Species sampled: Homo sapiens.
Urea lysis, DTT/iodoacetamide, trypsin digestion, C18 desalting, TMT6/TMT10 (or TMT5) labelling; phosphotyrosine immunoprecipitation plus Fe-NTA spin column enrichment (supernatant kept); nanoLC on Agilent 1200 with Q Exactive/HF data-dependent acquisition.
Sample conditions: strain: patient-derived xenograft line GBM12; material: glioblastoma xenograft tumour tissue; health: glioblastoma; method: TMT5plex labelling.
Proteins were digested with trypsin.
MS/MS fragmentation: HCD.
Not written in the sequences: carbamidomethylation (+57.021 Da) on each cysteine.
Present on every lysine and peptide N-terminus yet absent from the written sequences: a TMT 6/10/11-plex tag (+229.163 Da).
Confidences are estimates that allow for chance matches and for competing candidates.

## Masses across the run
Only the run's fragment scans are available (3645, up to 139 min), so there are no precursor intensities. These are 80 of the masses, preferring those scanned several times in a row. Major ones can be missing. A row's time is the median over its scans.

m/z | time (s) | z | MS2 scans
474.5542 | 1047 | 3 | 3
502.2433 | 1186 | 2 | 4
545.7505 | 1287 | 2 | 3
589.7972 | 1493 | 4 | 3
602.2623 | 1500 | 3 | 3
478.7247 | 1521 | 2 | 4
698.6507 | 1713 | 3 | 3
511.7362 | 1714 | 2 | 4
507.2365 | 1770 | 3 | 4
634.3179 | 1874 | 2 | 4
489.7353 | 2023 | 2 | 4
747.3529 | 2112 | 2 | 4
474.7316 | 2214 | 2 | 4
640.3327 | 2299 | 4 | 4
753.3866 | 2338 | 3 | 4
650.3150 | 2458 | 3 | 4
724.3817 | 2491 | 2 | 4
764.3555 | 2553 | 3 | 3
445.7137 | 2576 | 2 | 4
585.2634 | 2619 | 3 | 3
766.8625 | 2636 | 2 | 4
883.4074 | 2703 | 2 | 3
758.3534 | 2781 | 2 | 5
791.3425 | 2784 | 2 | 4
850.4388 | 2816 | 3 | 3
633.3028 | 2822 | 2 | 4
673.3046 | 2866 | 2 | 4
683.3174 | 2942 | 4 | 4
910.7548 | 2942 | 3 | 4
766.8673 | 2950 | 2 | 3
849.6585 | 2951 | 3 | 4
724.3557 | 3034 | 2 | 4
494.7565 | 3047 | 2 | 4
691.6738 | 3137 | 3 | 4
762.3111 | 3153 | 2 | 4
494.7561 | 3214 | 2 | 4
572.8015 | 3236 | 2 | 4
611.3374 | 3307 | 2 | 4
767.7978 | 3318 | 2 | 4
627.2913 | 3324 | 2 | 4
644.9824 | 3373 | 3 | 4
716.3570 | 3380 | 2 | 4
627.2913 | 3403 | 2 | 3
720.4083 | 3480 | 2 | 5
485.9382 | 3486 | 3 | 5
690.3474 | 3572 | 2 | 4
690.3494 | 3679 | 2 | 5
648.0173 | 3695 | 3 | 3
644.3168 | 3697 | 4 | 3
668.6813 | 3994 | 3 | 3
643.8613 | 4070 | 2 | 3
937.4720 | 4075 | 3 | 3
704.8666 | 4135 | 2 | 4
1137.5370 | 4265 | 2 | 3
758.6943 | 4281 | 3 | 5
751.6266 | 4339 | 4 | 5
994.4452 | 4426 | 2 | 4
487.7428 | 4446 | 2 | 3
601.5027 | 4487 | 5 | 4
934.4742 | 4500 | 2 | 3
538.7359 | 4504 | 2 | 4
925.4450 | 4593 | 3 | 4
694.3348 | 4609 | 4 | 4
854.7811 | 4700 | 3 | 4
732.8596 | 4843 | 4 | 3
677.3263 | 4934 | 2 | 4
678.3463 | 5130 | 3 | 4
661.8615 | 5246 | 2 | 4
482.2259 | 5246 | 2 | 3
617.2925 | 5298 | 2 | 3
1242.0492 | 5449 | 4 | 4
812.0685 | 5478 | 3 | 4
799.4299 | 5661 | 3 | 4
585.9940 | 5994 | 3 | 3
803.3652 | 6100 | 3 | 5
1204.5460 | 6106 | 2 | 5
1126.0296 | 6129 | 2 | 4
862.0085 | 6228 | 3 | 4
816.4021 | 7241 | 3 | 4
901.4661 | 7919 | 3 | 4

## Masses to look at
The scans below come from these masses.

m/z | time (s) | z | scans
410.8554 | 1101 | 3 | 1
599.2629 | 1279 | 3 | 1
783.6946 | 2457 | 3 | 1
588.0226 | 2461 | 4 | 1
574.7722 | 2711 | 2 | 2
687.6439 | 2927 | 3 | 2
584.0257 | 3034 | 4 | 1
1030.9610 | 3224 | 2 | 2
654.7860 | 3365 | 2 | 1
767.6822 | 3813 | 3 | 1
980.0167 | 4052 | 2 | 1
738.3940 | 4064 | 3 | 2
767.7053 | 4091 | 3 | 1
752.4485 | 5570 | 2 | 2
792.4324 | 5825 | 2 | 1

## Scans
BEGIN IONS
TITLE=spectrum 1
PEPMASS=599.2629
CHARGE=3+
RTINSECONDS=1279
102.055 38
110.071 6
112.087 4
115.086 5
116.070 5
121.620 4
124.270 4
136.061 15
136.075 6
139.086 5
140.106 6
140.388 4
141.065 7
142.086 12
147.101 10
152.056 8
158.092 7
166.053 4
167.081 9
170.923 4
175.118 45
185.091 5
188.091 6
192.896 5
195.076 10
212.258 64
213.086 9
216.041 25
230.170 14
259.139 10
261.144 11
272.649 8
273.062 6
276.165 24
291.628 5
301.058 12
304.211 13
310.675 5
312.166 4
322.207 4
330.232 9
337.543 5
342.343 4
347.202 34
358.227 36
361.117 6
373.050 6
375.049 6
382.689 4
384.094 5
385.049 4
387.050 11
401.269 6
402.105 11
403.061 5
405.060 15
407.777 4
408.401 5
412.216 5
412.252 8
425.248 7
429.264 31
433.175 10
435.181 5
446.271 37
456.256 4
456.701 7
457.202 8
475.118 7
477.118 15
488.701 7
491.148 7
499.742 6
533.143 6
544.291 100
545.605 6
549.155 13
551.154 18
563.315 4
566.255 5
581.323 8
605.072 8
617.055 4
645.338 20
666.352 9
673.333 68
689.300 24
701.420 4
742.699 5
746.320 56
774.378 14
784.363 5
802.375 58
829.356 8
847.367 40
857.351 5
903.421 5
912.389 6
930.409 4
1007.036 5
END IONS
Proposed peptide: QADEEM[Oxidation]TGY[Phospho]VATR - 99%
What each peak is: y1 = 175.118, y2 = 276.165, y3 = 347.202, y4 = 446.271, y5 = 689.300, y6 = 746.320, y7 = 847.367, b1 = 358.227, b2 = 429.264, b3 = 544.291, b4 = 673.333, b5 = 802.375, y1-NH3 = 158.092, y2-NH3 = 259.139, y7-H2O = 829.356, y8-CH4SO = 930.409, y8-H2O²⁺ = 488.701, b5-H2O = 784.363, a1 = 330.232, a2 = 401.269, a4 = 645.338, a5 = 774.378, internal-GY[Phospho]-CO = 273.062, internal-GY[Phospho] = 301.058, internal-TGY[Phospho]-H2O = 384.094, internal-TGY[Phospho] = 402.105, imm. E = 102.055, imm. R-NH3 = 112.087, imm. Y = 136.075, imm. Y(ph) = 216.041, cleaved tag = 230.170

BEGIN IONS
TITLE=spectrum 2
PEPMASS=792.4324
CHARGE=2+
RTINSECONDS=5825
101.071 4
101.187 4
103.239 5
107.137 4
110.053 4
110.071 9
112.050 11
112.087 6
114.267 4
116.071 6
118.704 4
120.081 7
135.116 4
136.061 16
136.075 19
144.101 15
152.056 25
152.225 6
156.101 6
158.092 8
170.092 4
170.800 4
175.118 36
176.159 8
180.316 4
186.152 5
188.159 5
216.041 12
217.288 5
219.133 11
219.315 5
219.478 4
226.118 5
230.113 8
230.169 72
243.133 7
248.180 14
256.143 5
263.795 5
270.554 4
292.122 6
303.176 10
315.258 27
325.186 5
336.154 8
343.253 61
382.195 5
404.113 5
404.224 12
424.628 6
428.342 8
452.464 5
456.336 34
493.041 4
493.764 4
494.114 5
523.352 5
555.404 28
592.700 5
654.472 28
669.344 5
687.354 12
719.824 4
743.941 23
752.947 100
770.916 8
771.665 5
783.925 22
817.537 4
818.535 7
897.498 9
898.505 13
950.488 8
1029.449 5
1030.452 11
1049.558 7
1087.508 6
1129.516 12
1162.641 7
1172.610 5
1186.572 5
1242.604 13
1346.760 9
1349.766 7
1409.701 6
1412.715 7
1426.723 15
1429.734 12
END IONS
Proposed peptide: LLVVY[Phospho]PWTQR - 99%
What each peak is: y1 = 175.118, y2 = 303.176, y3 = 404.224, y5 = 687.354, y7 = 1029.449, b1 = 343.253, b2 = 456.336, b3 = 555.404, b4 = 654.472, b5 = 897.498, y1-NH3 = 158.092, y5-H2O = 669.344, a1 = 315.258, a2 = 428.342, imm. Q = 101.071, imm. R-NH3 = 112.087, imm. Y = 136.075, imm. Y(ph) = 216.041, cleaved tag = 230.169

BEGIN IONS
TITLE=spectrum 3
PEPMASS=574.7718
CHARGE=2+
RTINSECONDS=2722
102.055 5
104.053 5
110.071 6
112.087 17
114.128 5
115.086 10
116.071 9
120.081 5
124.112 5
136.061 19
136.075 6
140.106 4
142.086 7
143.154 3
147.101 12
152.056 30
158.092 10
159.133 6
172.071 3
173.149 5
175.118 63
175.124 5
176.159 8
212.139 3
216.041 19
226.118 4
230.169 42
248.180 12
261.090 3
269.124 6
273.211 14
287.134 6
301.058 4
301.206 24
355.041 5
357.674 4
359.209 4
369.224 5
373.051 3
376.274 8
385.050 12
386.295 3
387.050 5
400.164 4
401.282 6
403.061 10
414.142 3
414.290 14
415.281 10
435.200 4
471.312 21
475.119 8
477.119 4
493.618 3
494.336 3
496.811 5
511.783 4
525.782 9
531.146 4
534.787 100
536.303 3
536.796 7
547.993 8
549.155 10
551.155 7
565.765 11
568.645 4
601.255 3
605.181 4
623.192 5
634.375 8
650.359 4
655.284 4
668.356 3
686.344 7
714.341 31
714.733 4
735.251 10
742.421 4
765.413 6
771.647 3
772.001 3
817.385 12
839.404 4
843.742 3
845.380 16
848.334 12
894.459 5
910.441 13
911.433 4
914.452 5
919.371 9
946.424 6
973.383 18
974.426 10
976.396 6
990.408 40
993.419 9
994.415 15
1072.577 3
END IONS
Proposed peptide: ALGY[Phospho]MER - 99%
What each peak is: y1 = 175.118, y3 = 435.200, y5 = 735.251, y6 = 848.334, b1 = 301.206, b2 = 414.290, b3 = 471.312, b4 = 714.341, b5 = 845.380, b6 = 974.426, y1-NH3 = 158.092, y2-NH3 = 287.134, a1 = 273.211, a2 = 386.295, a4 = 686.344, a5 = 817.385, a6 = 946.424, precursor-H3PO4²⁺ = 525.782, precursor-H2O²⁺ = 565.765, internal-LGY[Phospho] = 414.142, imm. E = 102.055, imm. M = 104.053, imm. R-NH3 = 112.087, imm. Y = 136.075, imm. Y(ph) = 216.041, cleaved tag = 230.169

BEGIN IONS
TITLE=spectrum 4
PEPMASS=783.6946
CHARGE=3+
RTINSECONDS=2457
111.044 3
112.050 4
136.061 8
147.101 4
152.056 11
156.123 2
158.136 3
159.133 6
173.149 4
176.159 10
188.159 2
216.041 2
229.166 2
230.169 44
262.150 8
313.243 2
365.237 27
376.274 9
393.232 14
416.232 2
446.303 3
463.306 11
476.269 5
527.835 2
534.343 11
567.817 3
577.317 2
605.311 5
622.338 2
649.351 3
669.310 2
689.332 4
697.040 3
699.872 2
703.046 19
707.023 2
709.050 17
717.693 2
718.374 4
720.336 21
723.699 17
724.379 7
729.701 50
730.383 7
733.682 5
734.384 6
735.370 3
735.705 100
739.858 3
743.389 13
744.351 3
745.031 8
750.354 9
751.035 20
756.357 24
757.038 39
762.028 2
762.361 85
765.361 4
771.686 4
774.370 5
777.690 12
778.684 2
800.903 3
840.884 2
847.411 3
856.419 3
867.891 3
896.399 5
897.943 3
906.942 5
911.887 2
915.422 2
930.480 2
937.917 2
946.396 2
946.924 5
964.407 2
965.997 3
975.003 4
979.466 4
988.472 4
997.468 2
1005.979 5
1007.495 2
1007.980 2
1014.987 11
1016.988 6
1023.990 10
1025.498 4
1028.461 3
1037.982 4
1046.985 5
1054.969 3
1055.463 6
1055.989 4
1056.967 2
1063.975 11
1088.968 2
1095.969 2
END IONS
Proposed peptide: YM[Oxidation]EDS[Phospho]TY[Phospho]YKASK - 35% / YM[Oxidation]EDS[Phospho]TYY[Phospho]KASK - 30% / YM[Oxidation]EDST[Phospho]Y[Phospho]YKASK - 10% / YM[Oxidation]EDSTY[Phospho]Y[Phospho]KASK - 10%
What each peak is, assuming the first: y1 = 376.274, y2 = 463.306, y3 = 534.343, y4²⁺ = 446.303, y5²⁺ = 527.835, y6²⁺ = 649.351, y7²⁺ = 699.872, y9²⁺ = 840.884, b1 = 393.232, b3 = 669.310, y8-H3PO4²⁺ = 734.384, y8-H2O²⁺ = 774.370, y10-H3PO4²⁺ = 856.419, y10-H2O²⁺ = 896.399, b2-CH4SO = 476.269, b3-CH4SO = 605.311, b4-CH4SO = 720.336, a1 = 365.237, precursor-H3PO4³⁺ = 751.035, precursor-CH4SO³⁺ = 762.361, precursor-H2O³⁺ = 777.690, imm. Y(ph) = 216.041, cleaved tag = 230.169

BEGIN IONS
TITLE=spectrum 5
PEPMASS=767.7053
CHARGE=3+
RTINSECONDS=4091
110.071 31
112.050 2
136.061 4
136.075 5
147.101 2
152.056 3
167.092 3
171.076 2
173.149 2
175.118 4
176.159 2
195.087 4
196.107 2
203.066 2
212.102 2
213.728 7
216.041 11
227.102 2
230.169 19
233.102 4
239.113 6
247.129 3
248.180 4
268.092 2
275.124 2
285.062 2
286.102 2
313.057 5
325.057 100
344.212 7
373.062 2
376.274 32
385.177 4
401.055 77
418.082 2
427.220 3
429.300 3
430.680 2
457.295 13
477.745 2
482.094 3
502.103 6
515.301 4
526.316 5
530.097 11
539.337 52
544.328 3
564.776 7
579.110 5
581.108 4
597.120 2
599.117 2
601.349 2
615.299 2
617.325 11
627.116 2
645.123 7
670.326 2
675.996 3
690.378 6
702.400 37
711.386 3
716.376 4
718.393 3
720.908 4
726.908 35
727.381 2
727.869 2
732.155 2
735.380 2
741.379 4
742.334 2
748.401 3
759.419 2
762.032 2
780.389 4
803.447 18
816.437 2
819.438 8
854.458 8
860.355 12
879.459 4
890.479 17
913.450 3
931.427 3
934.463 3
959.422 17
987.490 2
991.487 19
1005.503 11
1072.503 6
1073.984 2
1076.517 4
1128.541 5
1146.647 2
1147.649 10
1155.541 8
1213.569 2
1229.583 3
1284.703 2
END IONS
Proposed peptide: NICY[Phospho]VITHGDAKDQE - 99%
What each peak is: y4 = 748.401, y5 = 819.438, y6 = 934.463, y7 = 991.487, y8 = 1128.541, y8²⁺ = 564.776, y9 = 1229.583, y9²⁺ = 615.299, b1 = 344.212, b2 = 457.295, b3 = 617.325, b4 = 860.355, b5 = 959.422, b6 = 1072.503, b7-H2O = 1155.541, a2 = 429.300, a5 = 931.427, precursor-NH3³⁺ = 762.032, internal-DAK = 544.328, internal-KDQ = 601.349, imm. H = 110.071, imm. Y = 136.075, imm. Y(ph) = 216.041, cleaved tag = 230.169

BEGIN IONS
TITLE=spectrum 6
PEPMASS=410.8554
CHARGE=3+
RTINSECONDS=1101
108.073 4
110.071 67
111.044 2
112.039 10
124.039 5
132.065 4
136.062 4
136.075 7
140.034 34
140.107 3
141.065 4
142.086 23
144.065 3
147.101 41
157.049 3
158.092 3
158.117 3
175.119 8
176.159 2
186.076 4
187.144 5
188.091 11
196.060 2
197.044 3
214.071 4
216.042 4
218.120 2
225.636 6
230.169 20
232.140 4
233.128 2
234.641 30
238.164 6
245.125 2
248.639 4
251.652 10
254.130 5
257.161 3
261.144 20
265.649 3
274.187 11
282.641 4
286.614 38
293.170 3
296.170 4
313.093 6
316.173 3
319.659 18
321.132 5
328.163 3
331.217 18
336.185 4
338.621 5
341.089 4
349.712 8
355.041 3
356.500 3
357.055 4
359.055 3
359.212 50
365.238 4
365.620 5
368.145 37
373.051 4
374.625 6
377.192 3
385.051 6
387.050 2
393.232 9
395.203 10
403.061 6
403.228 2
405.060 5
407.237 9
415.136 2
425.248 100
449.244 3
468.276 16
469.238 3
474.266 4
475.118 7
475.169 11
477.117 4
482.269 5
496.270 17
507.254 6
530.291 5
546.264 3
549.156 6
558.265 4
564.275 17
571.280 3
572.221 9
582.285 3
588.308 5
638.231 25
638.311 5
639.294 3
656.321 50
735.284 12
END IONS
Proposed peptide: EHPYGRY[Phospho] - 70% / EHPY[Phospho]GRY - 20%
What each peak is, assuming the first: y3 = 475.169, y4 = 638.231, y5 = 735.284, y5²⁺ = 368.145, b1 = 359.212, b2 = 496.270, b2²⁺ = 248.639, a1 = 331.217, a2 = 468.276, internal-YGR = 377.192, imm. H = 110.071, imm. Y = 136.075, imm. Y(ph) = 216.042, cleaved tag = 230.169

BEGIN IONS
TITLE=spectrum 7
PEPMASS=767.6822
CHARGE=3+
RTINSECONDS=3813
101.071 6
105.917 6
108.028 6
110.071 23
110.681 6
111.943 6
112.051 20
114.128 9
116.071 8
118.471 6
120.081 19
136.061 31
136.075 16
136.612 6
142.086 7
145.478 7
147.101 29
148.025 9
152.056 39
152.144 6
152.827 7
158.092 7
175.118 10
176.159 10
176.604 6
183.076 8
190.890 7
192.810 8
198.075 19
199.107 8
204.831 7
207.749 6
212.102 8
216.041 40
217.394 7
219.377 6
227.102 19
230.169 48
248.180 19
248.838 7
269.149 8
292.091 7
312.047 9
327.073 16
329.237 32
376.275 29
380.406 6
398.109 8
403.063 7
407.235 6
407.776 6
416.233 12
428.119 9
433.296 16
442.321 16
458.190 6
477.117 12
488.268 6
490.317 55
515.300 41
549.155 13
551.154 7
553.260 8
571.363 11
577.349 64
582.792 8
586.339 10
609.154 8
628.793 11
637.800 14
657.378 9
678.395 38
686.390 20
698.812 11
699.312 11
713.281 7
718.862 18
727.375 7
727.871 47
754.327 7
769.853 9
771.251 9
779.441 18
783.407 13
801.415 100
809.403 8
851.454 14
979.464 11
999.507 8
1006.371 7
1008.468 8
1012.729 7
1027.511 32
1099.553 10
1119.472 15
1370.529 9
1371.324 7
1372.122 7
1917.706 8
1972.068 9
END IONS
Proposed peptide: VLEDDPEAT[Phospho]Y[Phospho]TTSGGK - 98%
What each peak is: y1 = 376.275, y2 = 433.296, y3 = 490.317, y4 = 577.349, y5 = 678.395, y6 = 779.441, b1 = 329.237, b2 = 442.321, b3 = 571.363, b4 = 686.390, b5 = 801.415, b7 = 1027.511, y8-H3PO4²⁺ = 553.260, b5-H2O = 783.407, imm. Y = 136.075, imm. Y(ph) = 216.041, cleaved tag = 230.169

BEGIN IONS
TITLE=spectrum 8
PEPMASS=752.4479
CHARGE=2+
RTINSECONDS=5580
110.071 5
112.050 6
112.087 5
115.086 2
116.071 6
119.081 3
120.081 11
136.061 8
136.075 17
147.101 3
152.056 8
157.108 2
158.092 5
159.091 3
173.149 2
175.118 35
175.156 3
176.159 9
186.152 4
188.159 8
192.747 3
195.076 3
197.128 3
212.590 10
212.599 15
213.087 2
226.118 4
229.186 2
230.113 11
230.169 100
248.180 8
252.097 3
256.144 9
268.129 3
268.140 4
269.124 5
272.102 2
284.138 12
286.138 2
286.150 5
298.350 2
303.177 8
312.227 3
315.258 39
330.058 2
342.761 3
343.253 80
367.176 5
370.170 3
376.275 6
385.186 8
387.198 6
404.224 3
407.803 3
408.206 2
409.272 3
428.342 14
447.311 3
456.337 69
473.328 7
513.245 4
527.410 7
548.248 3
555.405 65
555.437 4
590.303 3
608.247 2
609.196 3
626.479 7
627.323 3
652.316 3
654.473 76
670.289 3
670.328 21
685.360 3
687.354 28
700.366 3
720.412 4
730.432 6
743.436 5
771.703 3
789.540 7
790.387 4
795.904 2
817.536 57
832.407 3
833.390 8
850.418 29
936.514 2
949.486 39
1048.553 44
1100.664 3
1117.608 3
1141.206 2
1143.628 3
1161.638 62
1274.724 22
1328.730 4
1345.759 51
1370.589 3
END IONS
Compared with scan 2, this peptide measures about 79.97 Da lighter. Recurring here: that scan's b1, b2, b3, b4, y1, y2, y3 and y5. Shifted by that mass: that scan's b5 to 817.536, y7 to 949.486.
Proposed peptide: LLVVYPWTQR - 99%
What each peak is: y1 = 175.118, y2 = 303.177, y3 = 404.224, y4 = 590.303, y5 = 687.354, y6 = 850.418, y7 = 949.486, y8 = 1048.553, y9 = 1161.638, b1 = 343.253, b2 = 456.337, b3 = 555.405, b4 = 654.473, b5 = 817.536, b7 = 1100.664, y1-H2O = 157.108, y1-NH3 = 158.092, y2-NH3 = 286.150, y3-NH3 = 387.198, y5-NH3 = 670.328, y6-H2O = 832.407, y6-NH3 = 833.390, y9-H2O = 1143.628, a1 = 315.258, a2 = 428.342, a3 = 527.410, a4 = 626.479, a5 = 789.540, precursor-H2O²⁺ = 743.436, internal-TQ = 230.113, internal-PW-CO = 256.144, internal-PW = 284.138, internal-LVV = 312.227, internal-PWT-H2O = 367.176, internal-PWT = 385.186, internal-PWTQ = 513.245, internal-YPWT = 548.248, imm. R-NH3 = 112.087, imm. Y = 136.075, imm. W = 159.091, cleaved tag = 230.169

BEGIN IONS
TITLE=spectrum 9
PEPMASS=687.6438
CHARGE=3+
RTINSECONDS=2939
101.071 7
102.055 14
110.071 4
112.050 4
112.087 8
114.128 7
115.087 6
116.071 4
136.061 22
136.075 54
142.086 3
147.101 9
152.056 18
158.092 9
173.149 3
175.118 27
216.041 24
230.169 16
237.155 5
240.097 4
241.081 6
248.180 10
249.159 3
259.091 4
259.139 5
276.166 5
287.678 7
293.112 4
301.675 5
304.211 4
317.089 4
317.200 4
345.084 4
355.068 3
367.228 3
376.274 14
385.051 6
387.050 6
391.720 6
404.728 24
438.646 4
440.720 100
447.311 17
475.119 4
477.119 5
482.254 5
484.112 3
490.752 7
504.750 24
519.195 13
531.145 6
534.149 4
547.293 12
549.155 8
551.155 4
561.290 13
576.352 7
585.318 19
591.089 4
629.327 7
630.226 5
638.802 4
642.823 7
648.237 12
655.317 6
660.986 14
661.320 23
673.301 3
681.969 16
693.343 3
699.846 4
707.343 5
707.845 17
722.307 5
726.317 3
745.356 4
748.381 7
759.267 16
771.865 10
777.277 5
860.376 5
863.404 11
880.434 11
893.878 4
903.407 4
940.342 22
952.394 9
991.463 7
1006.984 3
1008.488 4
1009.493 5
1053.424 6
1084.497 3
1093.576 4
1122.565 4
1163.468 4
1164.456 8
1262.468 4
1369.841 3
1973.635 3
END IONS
Proposed peptide: SREYDQLYEEY[Phospho]TR - 99%
What each peak is: y1 = 175.118, y2 = 276.166, y3 = 519.195, y4 = 648.237, y5 = 777.277, y6 = 940.342, y7 = 1053.424, b1 = 317.200, b2²⁺ = 237.155, b3²⁺ = 301.675, b5 = 880.434, b5²⁺ = 440.720, b6 = 1008.488, b6²⁺ = 504.750, b7²⁺ = 561.290, b8²⁺ = 642.823, b9²⁺ = 707.343, b10²⁺ = 771.865, y1-NH3 = 158.092, y2-NH3 = 259.139, y4-H2O = 630.226, y5-H2O = 759.267, y8-H2O = 1163.468, y8-NH3 = 1164.456, b3-NH3 = 585.318, b4-NH3 = 748.381, b5-NH3 = 863.404, b6-NH3 = 991.463, precursor-NH3³⁺ = 681.969, internal-EE-H2O = 241.081, internal-EE = 259.091, internal-EY = 293.112, internal-Y[Phospho]T-CO = 317.089, internal-Y[Phospho]T = 345.084, imm. Q = 101.071, imm. E = 102.055, imm. R-NH3 = 112.087, imm. Y = 136.075, imm. Y(ph) = 216.041, cleaved tag = 230.169, b6 M+1 = 1009.493

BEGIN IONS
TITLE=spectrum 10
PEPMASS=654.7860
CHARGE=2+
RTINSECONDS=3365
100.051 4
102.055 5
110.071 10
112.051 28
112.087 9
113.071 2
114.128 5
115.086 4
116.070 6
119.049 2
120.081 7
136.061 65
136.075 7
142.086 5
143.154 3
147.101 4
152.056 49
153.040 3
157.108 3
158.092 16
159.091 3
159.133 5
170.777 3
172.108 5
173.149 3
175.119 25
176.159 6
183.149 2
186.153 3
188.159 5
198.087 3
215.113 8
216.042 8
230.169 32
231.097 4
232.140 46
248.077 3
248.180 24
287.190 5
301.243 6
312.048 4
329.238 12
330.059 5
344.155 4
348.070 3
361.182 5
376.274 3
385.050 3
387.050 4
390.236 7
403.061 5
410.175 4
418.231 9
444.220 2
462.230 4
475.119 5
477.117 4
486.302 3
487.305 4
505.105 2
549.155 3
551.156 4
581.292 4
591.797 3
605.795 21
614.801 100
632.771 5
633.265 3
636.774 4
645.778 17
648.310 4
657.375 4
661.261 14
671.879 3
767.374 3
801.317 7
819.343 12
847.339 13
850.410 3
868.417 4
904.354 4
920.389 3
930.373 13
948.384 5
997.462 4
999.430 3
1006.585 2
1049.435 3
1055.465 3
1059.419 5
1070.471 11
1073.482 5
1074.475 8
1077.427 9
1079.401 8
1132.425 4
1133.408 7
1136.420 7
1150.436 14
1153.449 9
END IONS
Proposed peptide: GMY[Phospho]WTEGR - 99%
What each peak is: y1 = 175.119, y2 = 232.140, y3 = 361.182, y4 = 462.230, y5 = 648.310, b1 = 287.190, b2 = 418.231, b3 = 661.261, b4 = 847.339, b5 = 948.384, b6 = 1077.427, y1-H2O = 157.108, y1-NH3 = 158.092, y2-NH3 = 215.113, y3-NH3 = 344.155, y4-H2O = 444.220, b5-H2O = 930.373, b6-H2O = 1059.419, a2 = 390.236, a3 = 633.265, a4 = 819.343, a5 = 920.389, a6 = 1049.435, precursor-H3PO4²⁺ = 605.795, precursor-H2O²⁺ = 645.778, imm. E = 102.055, imm. R-NH3 = 112.087, imm. Y = 136.075, imm. W = 159.091, imm. Y(ph) = 216.042, cleaved tag = 230.169

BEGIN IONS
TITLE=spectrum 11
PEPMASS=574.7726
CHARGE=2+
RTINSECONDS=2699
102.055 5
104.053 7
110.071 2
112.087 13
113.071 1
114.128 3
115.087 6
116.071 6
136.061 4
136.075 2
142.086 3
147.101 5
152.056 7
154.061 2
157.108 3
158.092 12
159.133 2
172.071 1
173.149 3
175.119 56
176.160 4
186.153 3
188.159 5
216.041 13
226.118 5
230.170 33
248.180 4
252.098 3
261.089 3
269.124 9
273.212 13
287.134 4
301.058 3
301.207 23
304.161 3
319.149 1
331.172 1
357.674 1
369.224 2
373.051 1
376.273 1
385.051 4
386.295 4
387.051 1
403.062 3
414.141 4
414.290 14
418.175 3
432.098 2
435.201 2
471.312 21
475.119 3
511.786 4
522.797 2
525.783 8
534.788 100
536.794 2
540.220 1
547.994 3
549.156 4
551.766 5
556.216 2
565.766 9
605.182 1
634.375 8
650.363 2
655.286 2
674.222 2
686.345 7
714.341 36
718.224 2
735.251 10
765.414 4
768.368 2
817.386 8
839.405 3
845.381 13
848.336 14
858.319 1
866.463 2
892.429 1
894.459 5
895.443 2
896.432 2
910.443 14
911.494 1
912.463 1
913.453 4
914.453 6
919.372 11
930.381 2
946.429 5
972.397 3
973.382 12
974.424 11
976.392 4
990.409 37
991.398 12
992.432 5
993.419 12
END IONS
The same precursor as scan 3 and at about the same time. Recurring here: scan 3's b3, b4, b5, b6, y1, y3, y5 and y6.
Proposed peptide: ALGY[Phospho]MER - 99%
What each peak is: y1 = 175.119, y2 = 304.161, y3 = 435.201, y5 = 735.251, y6 = 848.336, b1 = 301.207, b2 = 414.290, b3 = 471.312, b4 = 714.341, b5 = 845.381, b6 = 974.424, y1-H2O = 157.108, y1-NH3 = 158.092, y2-NH3 = 287.134, y3-NH3 = 418.175, y5-NH3 = 718.224, a1 = 273.212, a2 = 386.295, a4 = 686.345, a5 = 817.386, a6 = 946.429, precursor-H3PO4²⁺ = 525.783, precursor-H2O²⁺ = 565.766, internal-LGY[Phospho] = 414.141, internal-GY[Phospho]M = 432.098, imm. E = 102.055, imm. M = 104.053, imm. R-NH3 = 112.087, imm. Y = 136.075, imm. Y(ph) = 216.041, cleaved tag = 230.170

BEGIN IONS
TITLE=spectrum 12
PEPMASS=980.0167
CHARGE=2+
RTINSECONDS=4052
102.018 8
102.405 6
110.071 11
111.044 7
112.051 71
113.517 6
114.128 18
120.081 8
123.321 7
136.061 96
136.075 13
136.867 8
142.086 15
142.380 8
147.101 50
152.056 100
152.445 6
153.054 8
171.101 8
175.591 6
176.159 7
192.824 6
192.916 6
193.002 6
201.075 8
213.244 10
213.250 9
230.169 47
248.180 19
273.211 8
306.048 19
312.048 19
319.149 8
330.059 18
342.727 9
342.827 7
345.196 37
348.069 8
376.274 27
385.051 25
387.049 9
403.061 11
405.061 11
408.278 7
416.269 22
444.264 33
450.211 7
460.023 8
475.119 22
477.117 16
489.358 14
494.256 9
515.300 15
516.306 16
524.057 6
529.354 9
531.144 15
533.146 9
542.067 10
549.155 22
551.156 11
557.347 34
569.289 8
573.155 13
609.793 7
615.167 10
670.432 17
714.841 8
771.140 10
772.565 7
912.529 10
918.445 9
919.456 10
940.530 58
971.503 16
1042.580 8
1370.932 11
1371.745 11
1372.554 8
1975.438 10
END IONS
Proposed peptide: DVIINQEGEY[Phospho]IK - 99%
What each peak is: y1 = 376.274, y2 = 489.358, y5 = 918.445, b1 = 345.196, b2 = 444.264, b3 = 557.347, b4 = 670.432, b6 = 912.529, a2 = 416.269, a3 = 529.354, precursor-NH3²⁺ = 971.503, imm. Y = 136.075, cleaved tag = 230.169, y5 M+1 = 919.456

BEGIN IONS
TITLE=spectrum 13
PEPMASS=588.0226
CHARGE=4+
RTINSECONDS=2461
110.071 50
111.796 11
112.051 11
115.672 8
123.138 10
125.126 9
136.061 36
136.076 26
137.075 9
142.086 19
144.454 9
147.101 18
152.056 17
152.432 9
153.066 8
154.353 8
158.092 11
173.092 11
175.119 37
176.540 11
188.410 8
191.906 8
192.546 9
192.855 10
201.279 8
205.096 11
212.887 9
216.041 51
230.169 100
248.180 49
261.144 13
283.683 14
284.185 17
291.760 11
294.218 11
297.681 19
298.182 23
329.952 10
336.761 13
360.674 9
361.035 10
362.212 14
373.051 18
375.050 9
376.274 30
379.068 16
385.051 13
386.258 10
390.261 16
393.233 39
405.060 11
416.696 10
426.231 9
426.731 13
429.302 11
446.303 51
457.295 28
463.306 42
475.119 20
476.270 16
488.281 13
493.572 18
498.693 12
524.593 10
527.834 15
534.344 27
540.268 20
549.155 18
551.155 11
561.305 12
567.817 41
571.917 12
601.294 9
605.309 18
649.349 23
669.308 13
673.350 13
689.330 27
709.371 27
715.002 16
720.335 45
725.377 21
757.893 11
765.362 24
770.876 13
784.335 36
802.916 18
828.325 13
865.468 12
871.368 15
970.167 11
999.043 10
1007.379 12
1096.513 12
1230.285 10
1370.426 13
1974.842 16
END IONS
Proposed peptide: YM[Oxidation]EDSTY[Phospho]Y[Phospho]KASK - 80% / YM[Oxidation]EDST[Phospho]YY[Phospho]KASK - 10% / YM[Oxidation]EDST[Phospho]Y[Phospho]YKASK - 5%
What each peak is, assuming the first: y1 = 376.274, y2 = 463.306, y3 = 534.344, y4²⁺ = 446.303, y5²⁺ = 567.817, y6²⁺ = 689.330, y7³⁺ = 493.572, b1 = 393.233, b2 = 540.268, b3 = 669.308, b4 = 784.335, b5 = 871.368, b2-CH4SO = 476.270, b3-CH4SO = 605.309, b4-CH4SO = 720.335, imm. Y = 136.076, imm. Y(ph) = 216.041, cleaved tag = 230.169

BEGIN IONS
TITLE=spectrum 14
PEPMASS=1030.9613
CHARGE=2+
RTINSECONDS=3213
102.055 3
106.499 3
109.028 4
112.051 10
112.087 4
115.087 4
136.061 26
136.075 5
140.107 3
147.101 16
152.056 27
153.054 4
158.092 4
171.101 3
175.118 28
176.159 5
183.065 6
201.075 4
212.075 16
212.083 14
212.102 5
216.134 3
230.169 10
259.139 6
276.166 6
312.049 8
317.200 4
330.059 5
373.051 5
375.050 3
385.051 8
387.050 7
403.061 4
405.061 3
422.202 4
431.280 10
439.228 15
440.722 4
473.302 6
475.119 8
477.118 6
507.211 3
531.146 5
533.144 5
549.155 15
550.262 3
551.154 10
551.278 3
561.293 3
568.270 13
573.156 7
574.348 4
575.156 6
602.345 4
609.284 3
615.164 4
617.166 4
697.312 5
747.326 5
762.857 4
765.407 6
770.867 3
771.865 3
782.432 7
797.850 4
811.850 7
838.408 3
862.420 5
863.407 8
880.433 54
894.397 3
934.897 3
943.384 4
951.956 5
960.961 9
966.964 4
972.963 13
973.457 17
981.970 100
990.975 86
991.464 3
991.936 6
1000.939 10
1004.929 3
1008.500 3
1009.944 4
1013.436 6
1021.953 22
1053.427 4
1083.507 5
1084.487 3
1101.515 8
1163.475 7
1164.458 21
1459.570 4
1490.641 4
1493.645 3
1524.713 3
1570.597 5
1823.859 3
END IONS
Same neutral mass as scan 9, in a different charge state, but 5 min later. A modification may sit on another residue here, which would move the fragments between the two sites. Recurring here: that scan's b1, b5, b6, b7²⁺, y1, y2 and y7.
Proposed peptide: SREYDQLY[Phospho]EEYTR - 99%
What each peak is: y1 = 175.118, y2 = 276.166, y3 = 439.228, y4 = 568.270, y5 = 697.312, y7 = 1053.427, y10 = 1459.570, b1 = 317.200, b2 = 473.302, b3 = 602.345, b4 = 765.407, b5 = 880.433, b6 = 1008.500, b7²⁺ = 561.293, b9 = 1493.645, b9²⁺ = 747.326, b10²⁺ = 811.850, y1-NH3 = 158.092, y2-NH3 = 259.139, y3-NH3 = 422.202, y4-H2O = 550.262, y8-H2O = 1163.475, y8-NH3 = 1164.458, y11-H2O = 1570.597, b5-H2O = 862.420, b5-NH3 = 863.407, b6-NH3 = 991.464, b12-H2O²⁺ = 934.897, a3 = 574.348, precursor-H3PO4²⁺ = 981.970, precursor-H2O²⁺ = 1021.953, imm. E = 102.055, imm. R-NH3 = 112.087, imm. Y = 136.075, cleaved tag = 230.169

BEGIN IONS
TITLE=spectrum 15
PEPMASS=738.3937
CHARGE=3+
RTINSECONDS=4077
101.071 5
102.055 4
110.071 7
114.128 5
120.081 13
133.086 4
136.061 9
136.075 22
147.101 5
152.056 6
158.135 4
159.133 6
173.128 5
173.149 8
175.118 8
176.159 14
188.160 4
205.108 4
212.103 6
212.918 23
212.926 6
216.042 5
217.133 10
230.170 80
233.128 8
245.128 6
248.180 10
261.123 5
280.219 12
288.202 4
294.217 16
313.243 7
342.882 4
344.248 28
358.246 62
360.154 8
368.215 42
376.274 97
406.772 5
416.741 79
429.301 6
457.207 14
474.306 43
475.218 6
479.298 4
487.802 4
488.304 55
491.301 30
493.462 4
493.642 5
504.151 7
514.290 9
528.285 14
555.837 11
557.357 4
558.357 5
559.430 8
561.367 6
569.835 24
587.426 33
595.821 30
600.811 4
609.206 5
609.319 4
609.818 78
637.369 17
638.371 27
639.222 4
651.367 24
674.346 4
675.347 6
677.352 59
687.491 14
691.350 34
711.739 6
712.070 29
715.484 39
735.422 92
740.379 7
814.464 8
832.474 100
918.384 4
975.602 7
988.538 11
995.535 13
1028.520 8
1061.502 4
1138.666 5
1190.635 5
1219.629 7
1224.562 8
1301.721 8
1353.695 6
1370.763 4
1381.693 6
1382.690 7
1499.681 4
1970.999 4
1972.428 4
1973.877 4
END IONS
Proposed peptide: KQPYY[Phospho]YPPFDK - 80% / KQPYYY[Phospho]PPFDK - 15%
What each peak is, assuming the first: y1 = 376.274, y2 = 491.301, y3 = 638.371, y4 = 735.422, y4²⁺ = 368.215, y5 = 832.474, y5²⁺ = 416.741, y6 = 995.535, b1 = 587.426, b1²⁺ = 294.217, b2 = 715.484, b2²⁺ = 358.246, b3²⁺ = 406.772, b4 = 975.602, b4²⁺ = 488.304, b5²⁺ = 609.818, b6 = 1381.693, b6²⁺ = 691.350, y5-H2O = 814.464, b4-H2O²⁺ = 479.298, b5-H2O²⁺ = 600.811, a1 = 559.430, a2 = 687.491, a6 = 1353.695, internal-PF-CO = 217.133, internal-PY-CO = 233.128, internal-PF = 245.128, internal-PY = 261.123, internal-PFD = 360.154, internal-PPFD = 457.207, internal-PYY[Phospho] = 504.151, imm. Q = 101.071, imm. F = 120.081, imm. Y = 136.075, imm. Y(ph) = 216.042, cleaved tag = 230.170, b6 M+1 = 1382.690

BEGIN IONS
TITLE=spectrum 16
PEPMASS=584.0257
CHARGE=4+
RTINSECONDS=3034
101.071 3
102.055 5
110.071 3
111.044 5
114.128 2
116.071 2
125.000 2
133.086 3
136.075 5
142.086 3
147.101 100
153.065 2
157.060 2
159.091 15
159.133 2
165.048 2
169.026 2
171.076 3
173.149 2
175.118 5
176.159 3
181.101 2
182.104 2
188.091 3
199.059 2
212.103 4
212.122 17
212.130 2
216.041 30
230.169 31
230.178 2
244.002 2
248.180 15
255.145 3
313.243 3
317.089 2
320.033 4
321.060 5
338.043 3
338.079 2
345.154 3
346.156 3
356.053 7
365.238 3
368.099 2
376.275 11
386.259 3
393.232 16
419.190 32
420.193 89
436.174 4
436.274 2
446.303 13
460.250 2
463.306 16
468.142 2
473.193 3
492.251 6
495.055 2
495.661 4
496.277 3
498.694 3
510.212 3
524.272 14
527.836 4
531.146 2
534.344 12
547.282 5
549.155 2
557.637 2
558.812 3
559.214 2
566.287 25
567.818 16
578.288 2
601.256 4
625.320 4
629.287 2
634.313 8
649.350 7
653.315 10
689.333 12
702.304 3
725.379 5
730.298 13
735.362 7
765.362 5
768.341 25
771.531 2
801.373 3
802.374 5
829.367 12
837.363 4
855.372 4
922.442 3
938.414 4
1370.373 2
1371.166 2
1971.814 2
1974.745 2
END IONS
Proposed peptide: YMEDSTY[Phospho]Y[Phospho]KASK - 85% / YMEDST[Phospho]YY[Phospho]KASK - 5%
What each peak is, assuming the first: y1 = 376.275, y2 = 463.306, y3 = 534.344, y4²⁺ = 446.303, y5²⁺ = 567.818, y6²⁺ = 689.333, b1 = 393.232, b2 = 524.272, b3 = 653.315, b4 = 768.341, b5 = 855.372, y5-H2O²⁺ = 558.812, b5-H2O = 837.363, b6-H2O = 938.414, a1 = 365.238, a2 = 496.277, a3 = 625.320, imm. E = 102.055, imm. Y = 136.075, imm. Y(ph) = 216.041, cleaved tag = 230.169

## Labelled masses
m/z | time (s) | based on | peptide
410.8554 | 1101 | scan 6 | EHPYGRY[Phospho] (site uncertain)
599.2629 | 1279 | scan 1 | QADEEM[Oxidation]TGY[Phospho]VATR
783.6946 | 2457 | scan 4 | YM[Oxidation]EDS[Phospho]TY[Phospho]YKASK (site uncertain)
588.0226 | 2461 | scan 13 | YM[Oxidation]EDSTY[Phospho]Y[Phospho]KASK (site uncertain)
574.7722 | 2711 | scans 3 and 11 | ALGY[Phospho]MER
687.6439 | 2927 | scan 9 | SREYDQLYEEY[Phospho]TR
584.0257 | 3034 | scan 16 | YMEDSTY[Phospho]Y[Phospho]KASK (site uncertain)
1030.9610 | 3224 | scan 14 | SREYDQLY[Phospho]EEYTR
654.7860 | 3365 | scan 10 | GMY[Phospho]WTEGR
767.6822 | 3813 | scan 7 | VLEDDPEAT[Phospho]Y[Phospho]TTSGGK
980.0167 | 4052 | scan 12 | DVIINQEGEY[Phospho]IK
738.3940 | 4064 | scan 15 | KQPYY[Phospho]YPPFDK (site uncertain)
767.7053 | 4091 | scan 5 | NICY[Phospho]VITHGDAKDQE
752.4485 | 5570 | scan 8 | LLVVYPWTQR
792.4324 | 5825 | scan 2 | LLVVY[Phospho]PWTQR